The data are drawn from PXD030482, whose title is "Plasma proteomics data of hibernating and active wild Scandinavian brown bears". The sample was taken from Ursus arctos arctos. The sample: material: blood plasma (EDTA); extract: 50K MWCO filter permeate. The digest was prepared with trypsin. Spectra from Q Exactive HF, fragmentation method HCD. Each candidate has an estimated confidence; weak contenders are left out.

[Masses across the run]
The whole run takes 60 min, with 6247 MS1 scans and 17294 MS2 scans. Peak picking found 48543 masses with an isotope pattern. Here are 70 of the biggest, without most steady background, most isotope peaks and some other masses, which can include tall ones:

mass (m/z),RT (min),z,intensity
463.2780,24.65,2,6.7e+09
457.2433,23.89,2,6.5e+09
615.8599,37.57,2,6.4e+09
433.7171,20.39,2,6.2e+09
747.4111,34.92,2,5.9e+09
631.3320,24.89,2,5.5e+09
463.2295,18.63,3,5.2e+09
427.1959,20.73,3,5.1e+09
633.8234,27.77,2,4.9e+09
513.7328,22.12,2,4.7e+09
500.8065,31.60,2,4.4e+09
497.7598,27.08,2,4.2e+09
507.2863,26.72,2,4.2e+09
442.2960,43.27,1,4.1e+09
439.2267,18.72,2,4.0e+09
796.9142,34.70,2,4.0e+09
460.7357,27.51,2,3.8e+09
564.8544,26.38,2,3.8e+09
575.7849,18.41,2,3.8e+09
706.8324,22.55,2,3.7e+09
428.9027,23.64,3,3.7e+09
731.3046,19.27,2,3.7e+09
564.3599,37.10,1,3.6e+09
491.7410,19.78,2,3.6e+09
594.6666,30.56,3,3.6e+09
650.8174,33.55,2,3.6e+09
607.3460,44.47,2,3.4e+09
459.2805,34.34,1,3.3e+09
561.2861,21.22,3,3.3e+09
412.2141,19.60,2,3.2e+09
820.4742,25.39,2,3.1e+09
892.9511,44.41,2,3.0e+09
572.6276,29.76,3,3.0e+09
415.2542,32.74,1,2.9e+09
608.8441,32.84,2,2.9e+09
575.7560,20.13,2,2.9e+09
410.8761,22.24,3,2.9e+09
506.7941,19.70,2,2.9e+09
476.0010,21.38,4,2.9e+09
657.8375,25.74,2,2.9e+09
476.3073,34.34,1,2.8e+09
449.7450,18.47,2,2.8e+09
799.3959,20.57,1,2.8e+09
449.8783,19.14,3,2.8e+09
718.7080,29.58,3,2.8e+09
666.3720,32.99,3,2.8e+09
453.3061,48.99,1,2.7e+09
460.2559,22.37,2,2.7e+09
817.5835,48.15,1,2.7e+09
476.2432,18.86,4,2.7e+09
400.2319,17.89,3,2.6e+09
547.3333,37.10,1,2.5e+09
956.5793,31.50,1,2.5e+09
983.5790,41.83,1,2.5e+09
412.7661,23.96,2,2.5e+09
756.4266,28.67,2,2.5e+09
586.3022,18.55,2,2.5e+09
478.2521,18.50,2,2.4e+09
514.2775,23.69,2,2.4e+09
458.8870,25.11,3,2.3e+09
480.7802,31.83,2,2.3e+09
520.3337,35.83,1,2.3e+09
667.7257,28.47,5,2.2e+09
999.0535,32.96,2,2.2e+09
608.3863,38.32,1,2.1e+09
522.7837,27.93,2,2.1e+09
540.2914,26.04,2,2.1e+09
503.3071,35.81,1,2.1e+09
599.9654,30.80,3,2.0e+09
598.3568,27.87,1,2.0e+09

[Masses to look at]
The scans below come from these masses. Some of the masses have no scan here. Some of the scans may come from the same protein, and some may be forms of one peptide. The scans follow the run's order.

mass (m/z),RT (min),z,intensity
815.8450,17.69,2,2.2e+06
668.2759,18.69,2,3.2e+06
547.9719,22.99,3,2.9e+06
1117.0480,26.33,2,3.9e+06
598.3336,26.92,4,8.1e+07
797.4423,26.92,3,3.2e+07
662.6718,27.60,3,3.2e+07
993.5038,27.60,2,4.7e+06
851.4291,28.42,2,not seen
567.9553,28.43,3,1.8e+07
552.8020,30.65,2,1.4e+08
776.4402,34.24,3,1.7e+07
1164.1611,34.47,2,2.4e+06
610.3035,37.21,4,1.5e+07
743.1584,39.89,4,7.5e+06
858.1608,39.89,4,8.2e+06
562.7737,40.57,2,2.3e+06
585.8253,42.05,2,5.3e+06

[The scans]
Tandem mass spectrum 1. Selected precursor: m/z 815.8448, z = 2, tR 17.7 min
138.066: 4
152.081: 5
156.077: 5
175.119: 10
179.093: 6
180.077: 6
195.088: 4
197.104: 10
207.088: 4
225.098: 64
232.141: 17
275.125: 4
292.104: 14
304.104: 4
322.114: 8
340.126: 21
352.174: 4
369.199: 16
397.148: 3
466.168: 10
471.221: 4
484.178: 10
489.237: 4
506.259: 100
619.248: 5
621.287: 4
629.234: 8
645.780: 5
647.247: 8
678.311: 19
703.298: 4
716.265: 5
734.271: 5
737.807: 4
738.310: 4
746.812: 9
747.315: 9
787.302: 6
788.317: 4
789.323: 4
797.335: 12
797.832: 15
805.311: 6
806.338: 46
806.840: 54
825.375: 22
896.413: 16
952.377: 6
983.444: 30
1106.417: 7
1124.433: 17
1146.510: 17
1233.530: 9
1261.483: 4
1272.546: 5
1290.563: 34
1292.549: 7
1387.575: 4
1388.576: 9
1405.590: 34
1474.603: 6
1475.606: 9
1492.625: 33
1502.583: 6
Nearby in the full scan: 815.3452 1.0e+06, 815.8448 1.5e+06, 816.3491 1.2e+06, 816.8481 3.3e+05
Assignments:
175.12	y1
232.14	y2
369.20	y3
506.26	y4
621.29	y5
678.31	y6
825.38	y7
896.41	y8
983.44	y9
1146.51	y10
1233.53	y11
1290.56	y12
645.78	y12²⁺
1405.59	y13
703.30	y13²⁺
1492.63	y14
746.81	y14²⁺
225.10	b2
340.13	b3
397.15	b4
484.18	b5
647.25	b6
734.27	b7
805.31	b8
952.38	b9
1124.43	b11
1261.48	b12
352.17	y3-NH3
489.24	y4-NH3
1272.55	y12-H2O
1387.58	y13-H2O
1388.58	y13-NH3
1474.60	y14-H2O
1475.61	y14-NH3
737.81	y14-H2O²⁺
207.09	b2-H2O
322.11	b3-H2O
466.17	b5-H2O
629.23	b6-H2O
716.27	b7-H2O
787.30	b8-H2O
1106.42	b11-H2O
197.10	a2
619.25	a6
806.34	precursor-H2O²⁺
806.84	precursor-NH3²⁺
195.09	internal-HG
275.13	internal-HH
738.31	y14-H2O²⁺ iso1
747.32	y14²⁺ iso1
Proposed peptide: HSDGSYSAFGDHHGR with an M+1 precursor 99%

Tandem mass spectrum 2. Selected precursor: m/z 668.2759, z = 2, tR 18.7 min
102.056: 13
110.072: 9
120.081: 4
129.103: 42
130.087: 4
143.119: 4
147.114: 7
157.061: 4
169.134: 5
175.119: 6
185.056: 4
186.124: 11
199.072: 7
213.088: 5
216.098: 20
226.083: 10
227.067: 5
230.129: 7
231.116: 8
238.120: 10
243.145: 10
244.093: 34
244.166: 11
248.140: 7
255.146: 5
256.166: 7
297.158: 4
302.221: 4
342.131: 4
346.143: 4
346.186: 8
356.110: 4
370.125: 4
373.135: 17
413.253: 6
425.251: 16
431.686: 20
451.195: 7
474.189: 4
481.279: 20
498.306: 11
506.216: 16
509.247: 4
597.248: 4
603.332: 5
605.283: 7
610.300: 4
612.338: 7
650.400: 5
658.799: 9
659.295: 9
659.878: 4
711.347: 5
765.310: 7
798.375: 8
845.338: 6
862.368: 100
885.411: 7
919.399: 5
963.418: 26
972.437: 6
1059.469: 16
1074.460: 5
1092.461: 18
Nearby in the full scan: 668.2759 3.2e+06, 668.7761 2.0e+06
Assignments:
175.12	y1
346.19	y3
506.22	y4
605.28	y5
765.31	y6
862.37	y7
431.69	y7²⁺
963.42	y8
1092.46	y9
244.09	b2
373.14	b3
474.19	b4
845.34	y7-NH3
1074.46	y9-H2O
226.08	b2-H2O
227.07	b2-NH3
356.11	b3-NH3
216.10	a2
102.06	immonium E
Proposed peptide: NEETPC[Carbamidomethyl]VC[Carbamidomethyl]GNR 99%

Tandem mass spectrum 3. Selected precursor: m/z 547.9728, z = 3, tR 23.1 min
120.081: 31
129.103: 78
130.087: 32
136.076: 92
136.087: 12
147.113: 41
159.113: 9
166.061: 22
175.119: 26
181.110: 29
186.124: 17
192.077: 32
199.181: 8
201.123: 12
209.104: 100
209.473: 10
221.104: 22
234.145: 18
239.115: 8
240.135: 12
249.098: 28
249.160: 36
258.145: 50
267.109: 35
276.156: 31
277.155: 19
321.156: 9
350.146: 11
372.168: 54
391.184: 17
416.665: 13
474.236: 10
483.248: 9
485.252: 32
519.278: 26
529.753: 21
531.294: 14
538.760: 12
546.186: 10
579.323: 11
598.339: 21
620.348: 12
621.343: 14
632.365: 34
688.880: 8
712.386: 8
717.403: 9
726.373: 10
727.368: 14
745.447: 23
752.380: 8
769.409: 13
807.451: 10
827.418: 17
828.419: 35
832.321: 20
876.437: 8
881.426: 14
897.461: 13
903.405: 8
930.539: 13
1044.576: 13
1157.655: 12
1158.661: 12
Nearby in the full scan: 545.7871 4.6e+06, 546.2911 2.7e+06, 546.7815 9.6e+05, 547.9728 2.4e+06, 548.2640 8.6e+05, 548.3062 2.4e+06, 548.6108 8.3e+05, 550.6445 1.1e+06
Assignments:
147.11	y1
276.16	y2
391.18	y3
519.28	y4
632.37	y5
745.45	y6
930.54	y8
1044.58	y9
1157.66	y10
717.40	y12²⁺
209.10	b2
372.17	b3
485.25	b4
598.34	b5
712.39	b6
769.41	b7
897.46	b8
129.10	y1-H2O
130.09	y1-NH3
258.15	y2-H2O
752.38	b7-NH3
181.11	a2
249.16	internal-YI-CO
277.16	internal-YI
136.08	immonium Y
1158.66	y10 iso1
Proposed peptide: AHYILNGQILKDEK 99%

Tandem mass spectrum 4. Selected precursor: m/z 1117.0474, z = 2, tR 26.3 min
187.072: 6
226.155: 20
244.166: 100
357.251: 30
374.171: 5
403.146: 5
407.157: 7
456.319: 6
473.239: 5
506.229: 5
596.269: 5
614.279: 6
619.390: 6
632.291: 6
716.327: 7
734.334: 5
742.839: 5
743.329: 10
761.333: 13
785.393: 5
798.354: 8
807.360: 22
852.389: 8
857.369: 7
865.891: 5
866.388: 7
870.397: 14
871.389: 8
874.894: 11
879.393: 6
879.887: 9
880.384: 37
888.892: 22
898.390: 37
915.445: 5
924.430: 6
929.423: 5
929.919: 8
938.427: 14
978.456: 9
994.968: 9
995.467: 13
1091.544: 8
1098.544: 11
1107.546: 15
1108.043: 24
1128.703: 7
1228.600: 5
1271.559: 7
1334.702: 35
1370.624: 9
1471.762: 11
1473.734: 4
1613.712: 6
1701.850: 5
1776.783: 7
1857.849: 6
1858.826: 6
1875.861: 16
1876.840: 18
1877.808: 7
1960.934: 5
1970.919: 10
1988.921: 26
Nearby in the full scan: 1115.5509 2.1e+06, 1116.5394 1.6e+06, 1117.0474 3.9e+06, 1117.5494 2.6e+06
Assignments:
244.17	y2
357.25	y3
456.32	y4
1334.70	y11
1471.76	y12
1701.85	y14
403.15	b4
632.29	b6
761.33	b7
898.39	b8
1271.56	b11
1370.62	b12
742.84	b13²⁺
1613.71	b14
807.36	b14²⁺
1776.78	b15
888.89	b15²⁺
938.43	b16²⁺
1988.92	b17
994.97	b17²⁺
226.16	y2-H2O
614.28	b6-H2O
743.33	b7-H2O
880.38	b8-H2O
798.35	b14-H2O²⁺
879.89	b15-H2O²⁺
1857.85	b16-H2O
1858.83	b16-NH3
929.42	b16-H2O²⁺
929.92	b16-NH3²⁺
1970.92	b17-H2O
870.40	a8
1960.93	a17
1107.55	precursor-H2O²⁺
1108.04	precursor-NH3²⁺
187.07	internal-GE
374.17	internal-PFE
407.16	internal-NEY
473.24	internal-PFEV
506.23	internal-VNEY
716.33	internal-PFEVNE
995.47	b17²⁺ iso1
Proposed peptide: ESGEKTEHPFEVNEYVLPK with an M+1 precursor 99%

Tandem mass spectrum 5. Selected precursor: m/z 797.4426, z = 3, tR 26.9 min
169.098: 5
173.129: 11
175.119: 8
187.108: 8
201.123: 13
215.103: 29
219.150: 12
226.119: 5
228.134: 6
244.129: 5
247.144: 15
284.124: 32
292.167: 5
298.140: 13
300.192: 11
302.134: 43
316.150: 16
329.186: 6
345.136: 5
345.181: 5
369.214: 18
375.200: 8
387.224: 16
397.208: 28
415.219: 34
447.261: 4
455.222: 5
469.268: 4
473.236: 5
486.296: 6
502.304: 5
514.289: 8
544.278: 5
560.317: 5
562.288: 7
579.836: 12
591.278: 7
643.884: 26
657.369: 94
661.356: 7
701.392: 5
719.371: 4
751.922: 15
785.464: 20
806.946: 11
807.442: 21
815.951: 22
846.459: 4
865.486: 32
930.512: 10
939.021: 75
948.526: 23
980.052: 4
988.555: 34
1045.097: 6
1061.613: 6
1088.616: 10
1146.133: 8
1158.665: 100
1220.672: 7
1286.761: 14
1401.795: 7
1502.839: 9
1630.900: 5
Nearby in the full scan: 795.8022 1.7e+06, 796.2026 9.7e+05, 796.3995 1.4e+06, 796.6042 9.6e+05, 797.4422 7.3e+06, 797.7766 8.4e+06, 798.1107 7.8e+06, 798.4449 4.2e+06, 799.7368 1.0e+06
Assignments:
175.12	y1
560.32	y5
657.37	y6
329.19	y6²⁺
785.46	y7
948.53	y8
1061.61	y9
1158.67	y10
579.84	y10²⁺
1286.76	y11
643.88	y11²⁺
1401.80	y12
701.39	y12²⁺
1502.84	y13
751.92	y13²⁺
1630.90	y14
815.95	y14²⁺
865.49	y15²⁺
939.02	y16²⁺
988.56	y17²⁺
1045.10	y18²⁺
1088.62	y19²⁺
1146.13	y20²⁺
215.10	b2
302.13	b3
415.22	b4
514.29	b5
661.36	b6
930.51	y8-H2O
806.95	y14-H2O²⁺
807.44	y14-NH3²⁺
284.12	b3-H2O
397.21	b4-H2O
187.11	a2
387.22	a4
486.30	a5
173.13	internal-SL-CO
201.12	internal-SL
219.15	internal-VF-CO
228.13	internal-VQ
244.13	internal-DK
247.14	internal-VF
292.17	internal-YK
298.14	internal-DSL-H2O
300.19	internal-SLV
316.15	internal-DSL
447.26	internal-SLVF
473.24	internal-QTDK
502.30	internal-KPIY
Proposed peptide: VDSLVFVQTDKPIYKPGQTVR 99%

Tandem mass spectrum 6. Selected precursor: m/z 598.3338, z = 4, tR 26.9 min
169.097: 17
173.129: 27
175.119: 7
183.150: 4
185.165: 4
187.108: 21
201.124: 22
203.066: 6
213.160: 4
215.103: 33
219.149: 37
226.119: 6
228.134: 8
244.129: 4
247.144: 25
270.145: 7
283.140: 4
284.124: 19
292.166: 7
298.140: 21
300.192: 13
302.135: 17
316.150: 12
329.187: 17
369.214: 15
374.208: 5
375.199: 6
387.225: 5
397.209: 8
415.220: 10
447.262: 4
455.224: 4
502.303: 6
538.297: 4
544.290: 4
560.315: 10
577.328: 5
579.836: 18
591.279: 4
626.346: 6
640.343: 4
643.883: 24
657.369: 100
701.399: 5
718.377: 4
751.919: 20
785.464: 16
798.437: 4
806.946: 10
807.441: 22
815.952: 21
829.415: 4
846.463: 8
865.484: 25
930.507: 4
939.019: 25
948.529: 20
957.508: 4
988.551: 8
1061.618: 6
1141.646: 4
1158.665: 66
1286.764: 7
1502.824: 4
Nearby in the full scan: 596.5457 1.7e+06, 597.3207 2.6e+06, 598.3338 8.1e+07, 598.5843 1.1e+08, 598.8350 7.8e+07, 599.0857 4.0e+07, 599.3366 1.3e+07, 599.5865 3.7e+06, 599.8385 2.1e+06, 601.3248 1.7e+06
Same neutral mass as scan 5, in a different charge state and at about the same time. Recurring here: scan 5's y11²⁺, y12²⁺, y13, y13²⁺, y14²⁺, y15²⁺, y16²⁺ and y17²⁺.
Assignments:
175.12	y1
560.32	y5
657.37	y6
329.19	y6²⁺
785.46	y7
948.53	y8
1061.62	y9
1158.67	y10
579.84	y10²⁺
1286.76	y11
643.88	y11²⁺
701.40	y12²⁺
1502.82	y13
751.92	y13²⁺
815.95	y14²⁺
865.48	y15²⁺
577.33	y15³⁺
939.02	y16²⁺
626.35	y16³⁺
988.55	y17²⁺
215.10	b2
302.14	b3
415.22	b4
640.34	y6-NH3
1141.65	y10-NH3
806.95	y14-H2O²⁺
807.44	y14-NH3²⁺
284.12	b3-H2O
397.21	b4-H2O
187.11	a2
387.23	a4
173.13	internal-SL-CO
185.17	internal-LV-CO
201.12	internal-SL
203.07	internal-DS
213.16	internal-LV
219.15	internal-VF-CO
228.13	internal-VQ
244.13	internal-DK
247.14	internal-VF
283.14	internal-PGQ
292.17	internal-YK
298.14	internal-DSL-H2O
300.19	internal-SLV
316.15	internal-DSL
374.21	internal-PIY
447.26	internal-SLVF
502.30	internal-KPIY
Proposed peptide: VDSLVFVQTDKPIYKPGQTVR 99%

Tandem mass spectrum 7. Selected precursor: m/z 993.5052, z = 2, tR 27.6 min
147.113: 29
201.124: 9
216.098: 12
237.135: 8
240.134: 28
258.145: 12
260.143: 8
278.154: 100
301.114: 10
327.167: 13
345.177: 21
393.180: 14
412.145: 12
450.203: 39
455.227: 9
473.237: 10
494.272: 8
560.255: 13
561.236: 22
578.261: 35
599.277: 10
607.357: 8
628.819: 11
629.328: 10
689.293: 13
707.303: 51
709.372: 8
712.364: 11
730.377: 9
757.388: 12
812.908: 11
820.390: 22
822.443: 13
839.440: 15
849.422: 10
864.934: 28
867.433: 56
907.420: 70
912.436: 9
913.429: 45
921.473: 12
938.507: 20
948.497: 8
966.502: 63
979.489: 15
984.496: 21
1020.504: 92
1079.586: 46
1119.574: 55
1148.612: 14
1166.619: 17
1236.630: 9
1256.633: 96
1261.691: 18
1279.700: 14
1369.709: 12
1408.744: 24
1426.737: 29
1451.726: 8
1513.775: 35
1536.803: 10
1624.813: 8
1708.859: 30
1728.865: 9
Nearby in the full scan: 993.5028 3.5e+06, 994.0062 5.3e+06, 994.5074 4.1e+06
Assignments:
147.11	y1
278.15	y2
393.18	y3
450.20	y4
578.26	y5
707.30	y6
820.39	y7
907.42	y8
1020.50	y9
1119.57	y10
1256.63	y11
628.82	y11²⁺
1369.71	y12
1426.74	y13
1513.78	y14
757.39	y14²⁺
1728.87	y16
864.93	y16²⁺
921.47	y17²⁺
258.15	b3
345.18	b4
473.24	b5
730.38	b8
867.43	b9
966.50	b10
1079.59	b11
1166.62	b12
1279.70	b13
1408.74	b14
1536.80	b15
1708.86	b17
260.14	y2-H2O
560.26	y5-H2O
561.24	y5-NH3
689.29	y6-H2O
1624.81	y15-NH3
812.91	y15-NH3²⁺
240.13	b3-H2O
327.17	b4-H2O
455.23	b5-H2O
599.28	b7-H2O
712.36	b8-H2O
849.42	b9-H2O
948.50	b10-H2O
1148.61	b12-H2O
1261.69	b13-H2O
839.44	a9
938.51	a10
984.50	precursor-H2O²⁺
201.12	internal-SI
216.10	internal-SQ
237.14	internal-HV
301.11	internal-QGD
Proposed peptide: GSISQSGIHVLSIEQGDMK 99%

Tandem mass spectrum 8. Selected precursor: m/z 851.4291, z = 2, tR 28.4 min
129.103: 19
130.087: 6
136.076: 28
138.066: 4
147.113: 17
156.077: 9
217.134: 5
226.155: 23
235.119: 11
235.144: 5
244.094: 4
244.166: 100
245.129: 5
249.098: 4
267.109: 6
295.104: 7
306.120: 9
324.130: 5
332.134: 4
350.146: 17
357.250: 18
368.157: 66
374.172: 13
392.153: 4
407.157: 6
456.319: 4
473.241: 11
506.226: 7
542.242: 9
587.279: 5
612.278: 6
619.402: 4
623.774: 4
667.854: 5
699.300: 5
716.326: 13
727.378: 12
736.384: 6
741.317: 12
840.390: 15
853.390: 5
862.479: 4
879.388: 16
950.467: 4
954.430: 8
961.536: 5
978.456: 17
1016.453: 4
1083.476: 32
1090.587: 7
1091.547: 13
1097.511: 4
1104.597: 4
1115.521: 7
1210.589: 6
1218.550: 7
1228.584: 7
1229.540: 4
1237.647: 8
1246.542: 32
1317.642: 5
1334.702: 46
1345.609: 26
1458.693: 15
Assignments:
147.11	y1
244.17	y2
357.25	y3
456.32	y4
961.54	y8
1090.59	y9
1237.65	y10
1334.70	y11
667.85	y11²⁺
736.38	y12²⁺
368.16	b3
612.28	b5
741.32	b6
840.39	b7
954.43	b8
1083.48	b9
542.24	b9²⁺
1246.54	b10
623.77	b10²⁺
1345.61	b11
1458.69	b12
129.10	y1-H2O
130.09	y1-NH3
226.16	y2-H2O
727.38	y12-H2O²⁺
350.15	b3-H2O
1218.55	a10
217.13	internal-PF-CO
235.12	internal-HP
244.09	internal-NE
245.13	internal-PF
249.10	internal-EH-H2O
267.11	internal-EH
374.17	internal-PFE
407.16	internal-NEY
473.24	internal-PFEV
506.23	internal-VNEY
587.28	internal-PFEVN
716.33	internal-PFEVNE
136.08	immonium Y
Proposed peptide: TEHPFEVNEYVLPK 99%

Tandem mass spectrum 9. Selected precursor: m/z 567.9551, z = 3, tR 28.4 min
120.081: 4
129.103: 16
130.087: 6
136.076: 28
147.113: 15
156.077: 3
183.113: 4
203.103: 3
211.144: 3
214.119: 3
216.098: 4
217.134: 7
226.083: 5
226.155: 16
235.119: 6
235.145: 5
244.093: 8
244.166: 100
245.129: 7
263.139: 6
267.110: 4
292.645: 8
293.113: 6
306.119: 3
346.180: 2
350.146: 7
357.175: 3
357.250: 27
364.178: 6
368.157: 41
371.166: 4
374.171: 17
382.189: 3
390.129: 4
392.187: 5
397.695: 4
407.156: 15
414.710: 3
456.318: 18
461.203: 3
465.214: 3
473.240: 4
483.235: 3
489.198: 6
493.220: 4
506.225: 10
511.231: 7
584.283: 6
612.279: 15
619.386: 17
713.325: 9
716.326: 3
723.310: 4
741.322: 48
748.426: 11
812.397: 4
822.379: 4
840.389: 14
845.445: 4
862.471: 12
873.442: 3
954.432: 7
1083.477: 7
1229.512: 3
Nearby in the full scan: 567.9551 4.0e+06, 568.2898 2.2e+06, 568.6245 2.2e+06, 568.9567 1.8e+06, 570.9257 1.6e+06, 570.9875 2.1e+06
Same neutral mass as scan 8, in a different charge state and at about the same time. Recurring here: that scan's b6, b7, b8, b9, y1, y2, y3 and y4.
Assignments:
147.11	y1
244.17	y2
357.25	y3
456.32	y4
619.39	y5
748.43	y6
862.47	y7
368.16	b3
465.21	b4
612.28	b5
741.32	b6
371.17	b6²⁺
840.39	b7
954.43	b8
1083.48	b9
129.10	y1-H2O
130.09	y1-NH3
226.16	y2-H2O
845.45	y7-NH3
350.15	b3-H2O
723.31	b6-H2O
822.38	b7-H2O
1229.51	b10-NH3
203.10	a2
584.28	a5
713.33	a6
812.40	a7
211.14	internal-LP
214.12	internal-VN
216.10	internal-NE-CO
217.13	internal-PF-CO
226.08	internal-NE-H2O
235.12	internal-HP
235.15	internal-YV-CO
244.09	internal-NE
245.13	internal-PF
263.14	internal-YV
267.11	internal-EH
293.11	internal-EY
374.17	internal-PFE
382.19	internal-HPF
407.16	internal-NEY
473.24	internal-PFEV
506.23	internal-VNEY
511.23	internal-EHPF
716.33	internal-PFEVNE
120.08	immonium F
136.08	immonium Y
Proposed peptide: TEHPFEVNEYVLPK 99%

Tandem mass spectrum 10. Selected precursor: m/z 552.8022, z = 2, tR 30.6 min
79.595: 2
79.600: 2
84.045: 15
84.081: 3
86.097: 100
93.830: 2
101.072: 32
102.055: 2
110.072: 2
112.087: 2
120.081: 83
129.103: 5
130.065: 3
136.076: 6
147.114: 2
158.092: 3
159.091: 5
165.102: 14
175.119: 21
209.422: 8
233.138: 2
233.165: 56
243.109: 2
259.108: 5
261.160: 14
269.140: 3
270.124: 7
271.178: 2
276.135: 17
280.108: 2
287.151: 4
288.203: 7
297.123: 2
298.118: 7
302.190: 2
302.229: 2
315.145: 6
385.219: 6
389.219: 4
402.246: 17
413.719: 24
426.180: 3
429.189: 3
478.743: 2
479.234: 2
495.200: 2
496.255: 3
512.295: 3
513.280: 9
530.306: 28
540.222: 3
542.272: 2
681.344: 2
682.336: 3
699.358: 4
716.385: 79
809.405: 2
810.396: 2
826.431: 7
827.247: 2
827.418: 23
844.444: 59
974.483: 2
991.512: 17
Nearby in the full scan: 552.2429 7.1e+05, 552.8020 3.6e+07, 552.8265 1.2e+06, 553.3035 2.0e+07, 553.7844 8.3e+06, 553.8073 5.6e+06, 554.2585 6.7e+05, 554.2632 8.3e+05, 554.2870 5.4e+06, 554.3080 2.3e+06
Assignments:
175.12	y1
288.20	y2
402.25	y3
530.31	y4
716.39	y5
844.44	y6
991.51	y7
496.26	y7²⁺
261.16	b2
389.22	b3
158.09	y1-NH3
271.18	y2-NH3
385.22	y3-NH3
512.30	y4-H2O
513.28	y4-NH3
699.36	y5-NH3
827.42	y6-NH3
974.48	y7-NH3
233.17	a2
243.11	internal-QN
276.14	internal-FQ
287.15	internal-QW-CO
315.15	internal-QW
429.19	internal-WQN
542.27	internal-WQNL
84.05	immonium Q-NH3
86.10	immonium L/I
101.07	immonium Q
112.09	immonium R-NH3
120.08	immonium F
159.09	immonium W
Proposed peptide: IFQWQNLR 99%

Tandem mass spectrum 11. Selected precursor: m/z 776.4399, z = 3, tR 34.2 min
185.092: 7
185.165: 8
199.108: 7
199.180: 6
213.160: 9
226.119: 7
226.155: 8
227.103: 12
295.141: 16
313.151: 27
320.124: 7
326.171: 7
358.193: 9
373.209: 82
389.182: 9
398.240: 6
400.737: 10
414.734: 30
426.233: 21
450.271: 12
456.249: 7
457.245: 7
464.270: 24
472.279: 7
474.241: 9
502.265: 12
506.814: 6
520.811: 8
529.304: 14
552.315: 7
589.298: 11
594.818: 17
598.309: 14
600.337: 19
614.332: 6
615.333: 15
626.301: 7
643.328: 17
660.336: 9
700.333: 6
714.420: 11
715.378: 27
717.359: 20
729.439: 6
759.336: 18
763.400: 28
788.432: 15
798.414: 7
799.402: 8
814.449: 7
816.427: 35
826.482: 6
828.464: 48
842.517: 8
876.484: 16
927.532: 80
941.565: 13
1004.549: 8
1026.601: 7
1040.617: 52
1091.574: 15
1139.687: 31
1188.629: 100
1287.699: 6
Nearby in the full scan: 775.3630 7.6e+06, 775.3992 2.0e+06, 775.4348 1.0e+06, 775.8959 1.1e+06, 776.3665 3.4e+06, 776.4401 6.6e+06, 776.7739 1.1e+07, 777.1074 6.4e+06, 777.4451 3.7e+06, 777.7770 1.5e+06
Assignments:
373.21	y3
472.28	y4
529.30	y5
600.34	y6
763.40	y7
876.48	y8
1004.55	y9
1091.57	y10
1188.63	y11
594.82	y11²⁺
1287.70	y12
199.11	b2
552.32	b5
715.38	b6
358.19	b6²⁺
828.46	b7
414.73	b7²⁺
927.53	b8
464.27	b8²⁺
1040.62	b9
520.81	b9²⁺
1139.69	b10
185.09	internal-PS
185.17	internal-LV-CO
213.16	internal-LV
226.12	internal-PQ
226.16	internal-PK
227.10	internal-PE
295.14	internal-PSQ-H2O
313.15	internal-PSQ
326.17	internal-VPE
389.18	internal-PQY
426.23	internal-PSQL
502.27	internal-PQYL
589.30	internal-PSQLY
614.33	internal-PKPQY
660.34	internal-PSQLYA
714.42	internal-PQYLVL
Proposed peptide: TPKPQYLVLVPSQLYAGVPEK 99%

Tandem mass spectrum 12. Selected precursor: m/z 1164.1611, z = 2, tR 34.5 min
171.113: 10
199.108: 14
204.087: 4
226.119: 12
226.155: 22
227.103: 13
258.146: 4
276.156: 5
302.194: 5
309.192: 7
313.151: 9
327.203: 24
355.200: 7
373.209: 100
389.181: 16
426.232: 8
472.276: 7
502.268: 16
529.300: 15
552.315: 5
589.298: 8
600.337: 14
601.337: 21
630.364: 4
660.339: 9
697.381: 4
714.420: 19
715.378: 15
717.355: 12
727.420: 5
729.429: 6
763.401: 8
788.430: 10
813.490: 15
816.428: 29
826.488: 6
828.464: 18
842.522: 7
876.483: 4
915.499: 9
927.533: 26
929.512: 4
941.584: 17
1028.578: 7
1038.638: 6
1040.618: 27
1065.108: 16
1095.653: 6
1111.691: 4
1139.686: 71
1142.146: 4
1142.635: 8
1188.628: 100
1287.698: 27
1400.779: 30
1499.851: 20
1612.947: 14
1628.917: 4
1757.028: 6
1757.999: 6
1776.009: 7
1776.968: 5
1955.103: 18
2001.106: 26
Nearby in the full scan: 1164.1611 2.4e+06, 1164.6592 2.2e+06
The same neutral mass as scan 11, in a different charge state and at about the same time. Shared peaks include scan 11's y3, y4, y5, y6, y7, y8, y11 and y12.
Assignments:
276.16	y2
373.21	y3
472.28	y4
529.30	y5
600.34	y6
763.40	y7
876.48	y8
1188.63	y11
1287.70	y12
1400.78	y13
1499.85	y14
1612.95	y15
1776.01	y16
2001.11	y18
1065.11	y19²⁺
199.11	b2
327.20	b3
552.32	b5
715.38	b6
828.46	b7
927.53	b8
1040.62	b9
1139.69	b10
1955.10	b18
258.15	y2-H2O
355.20	y3-H2O
1758.00	y16-H2O
309.19	b3-H2O
171.11	a2
1111.69	a10
226.12	internal-PQ
226.16	internal-PK
227.10	internal-PE
313.15	internal-PSQ
389.18	internal-PQY
502.27	internal-PQYL
589.30	internal-PSQLY
601.34	internal-PQYLV
660.34	internal-PSQLYA
714.42	internal-PQYLVL
727.42	internal-PKPQYL
Proposed peptide: TPKPQYLVLVPSQLYAGVPEK 99%

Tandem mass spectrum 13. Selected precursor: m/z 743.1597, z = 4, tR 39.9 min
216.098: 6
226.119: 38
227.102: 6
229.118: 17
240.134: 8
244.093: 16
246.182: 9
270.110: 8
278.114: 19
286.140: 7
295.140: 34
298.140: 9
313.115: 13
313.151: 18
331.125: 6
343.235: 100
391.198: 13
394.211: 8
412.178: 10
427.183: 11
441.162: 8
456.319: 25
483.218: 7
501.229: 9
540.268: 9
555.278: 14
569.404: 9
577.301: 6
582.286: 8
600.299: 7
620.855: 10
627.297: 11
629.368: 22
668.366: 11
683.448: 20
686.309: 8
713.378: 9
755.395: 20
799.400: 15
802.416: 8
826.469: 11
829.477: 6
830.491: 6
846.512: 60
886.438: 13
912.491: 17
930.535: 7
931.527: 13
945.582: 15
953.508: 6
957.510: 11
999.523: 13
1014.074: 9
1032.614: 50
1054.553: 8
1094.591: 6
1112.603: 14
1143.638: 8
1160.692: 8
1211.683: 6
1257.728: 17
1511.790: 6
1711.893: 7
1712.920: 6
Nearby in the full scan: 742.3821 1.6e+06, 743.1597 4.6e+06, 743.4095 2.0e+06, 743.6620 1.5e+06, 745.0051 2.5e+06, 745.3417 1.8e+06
Assignments:
246.18	y2
343.24	y3
456.32	y4
569.40	y5
683.45	y6
846.51	y7
945.58	y8
1032.61	y9
1257.73	y11
629.37	y11²⁺
829.48	y15²⁺
286.14	b3
501.23	b5
600.30	b6
713.38	b7
826.47	b8
957.51	b9
1511.79	b14
1711.89	b16
1143.64	y10-NH3
620.86	y11-NH3²⁺
483.22	b5-H2O
582.29	b6-H2O
216.10	internal-QS
226.12	internal-PQ
227.10	internal-PE
244.09	internal-DQ
278.11	internal-YN
295.14	internal-SPQ-H2O
298.14	internal-PEA
313.12	internal-DQS-H2O
313.15	internal-SPQ
331.13	internal-DQS
391.20	internal-YNL
427.18	internal-PEAE
540.27	internal-PEAEL
627.30	internal-PEAELS
Proposed peptide: AVDQSVLLMKPEAELSPQSVYNLLPVK with an M+1 precursor 99%

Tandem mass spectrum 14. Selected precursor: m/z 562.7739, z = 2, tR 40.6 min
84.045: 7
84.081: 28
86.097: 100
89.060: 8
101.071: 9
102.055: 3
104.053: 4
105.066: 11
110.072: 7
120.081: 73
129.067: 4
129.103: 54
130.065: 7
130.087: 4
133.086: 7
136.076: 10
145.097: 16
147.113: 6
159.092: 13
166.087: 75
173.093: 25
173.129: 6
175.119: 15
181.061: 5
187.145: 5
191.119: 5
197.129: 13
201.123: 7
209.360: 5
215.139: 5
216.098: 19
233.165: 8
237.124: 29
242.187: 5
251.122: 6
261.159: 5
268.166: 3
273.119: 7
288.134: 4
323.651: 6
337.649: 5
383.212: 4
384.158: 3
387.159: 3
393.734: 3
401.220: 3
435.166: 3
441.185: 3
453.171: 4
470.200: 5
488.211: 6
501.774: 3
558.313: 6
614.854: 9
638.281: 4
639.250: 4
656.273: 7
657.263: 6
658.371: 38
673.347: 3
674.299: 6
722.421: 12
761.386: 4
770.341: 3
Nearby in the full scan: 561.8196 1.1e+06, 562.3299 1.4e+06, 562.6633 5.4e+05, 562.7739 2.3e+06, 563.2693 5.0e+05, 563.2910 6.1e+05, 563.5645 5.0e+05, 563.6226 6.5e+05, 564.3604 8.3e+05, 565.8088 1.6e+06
Assignments:
166.09	y1
237.12	y2
216.10	b2
273.12	b3
387.16	b4
488.21	b5
470.20	b5-H2O
657.26	b6-NH3
770.34	b7-NH3
145.10	internal-TA-CO
173.09	internal-TA
187.15	internal-LT-CO
197.13	internal-LT-H2O
215.14	internal-LT
288.13	internal-TW
401.22	internal-TWL
84.05	immonium Q-NH3
86.10	immonium L/I
101.07	immonium Q
120.08	immonium F
159.09	immonium W
Proposed peptide: SQGNTWLTAF 99%

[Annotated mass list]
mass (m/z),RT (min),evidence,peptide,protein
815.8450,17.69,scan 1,HSDGSYSAFGDHHGR with an M+1 precursor,Pregnancy zone protein-like (A0A8M1H324)
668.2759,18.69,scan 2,NEETPC[Carbamidomethyl]VC[Carbamidomethyl]GNR,Pregnancy zone protein-like (A0A8M1H324)
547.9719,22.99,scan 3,AHYILNGQILKDEK,Pregnancy zone protein-like (A0A8M1H324)
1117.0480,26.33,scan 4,ESGEKTEHPFEVNEYVLPK with an M+1 precursor,Pregnancy zone protein-like (A0A8M1H324)
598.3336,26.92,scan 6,VDSLVFVQTDKPIYKPGQTVR,Pregnancy zone protein-like (A0A8M1H324)
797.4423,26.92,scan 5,VDSLVFVQTDKPIYKPGQTVR,Pregnancy zone protein-like (A0A8M1H324)
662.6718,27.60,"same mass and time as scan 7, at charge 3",GSISQSGIHVLSIEQGDMK,Pregnancy zone protein-like (A0A8M1H324)
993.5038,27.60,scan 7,GSISQSGIHVLSIEQGDMK,Pregnancy zone protein-like (A0A8M1H324)
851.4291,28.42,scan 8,TEHPFEVNEYVLPK,Pregnancy zone protein-like (A0A8M1H324)
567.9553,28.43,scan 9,TEHPFEVNEYVLPK,Pregnancy zone protein-like (A0A8M1H324)
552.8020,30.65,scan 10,IFQWQNLR,Pregnancy zone protein-like (A0A8M1H324)
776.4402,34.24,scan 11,TPKPQYLVLVPSQLYAGVPEK,Pregnancy zone protein-like (A0A8M1H324)
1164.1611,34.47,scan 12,TPKPQYLVLVPSQLYAGVPEK,Pregnancy zone protein-like (A0A8M1H324)
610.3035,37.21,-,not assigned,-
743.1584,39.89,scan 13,AVDQSVLLMKPEAELSPQSVYNLLPVK with an M+1 precursor,Pregnancy zone protein-like (A0A8M1H324)
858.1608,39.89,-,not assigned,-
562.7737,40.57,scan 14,SQGNTWLTAF,Pregnancy zone protein-like (A0A8M1H324)
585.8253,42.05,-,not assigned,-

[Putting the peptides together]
- Scans 1, 2, 3, 4, 5, 6, 7, 8, 9, 10, 11, 12, 13 and 14: 11 peptides of Pregnancy zone protein-like (LOC103669182, A0A8M1H324, Ursus maritimus). These scans cover residues 25-45, 122-142, 172-179, 207-225, 476-489, 501-519, 597-623, 844-854 and 1022-1046 of its 1478 residues.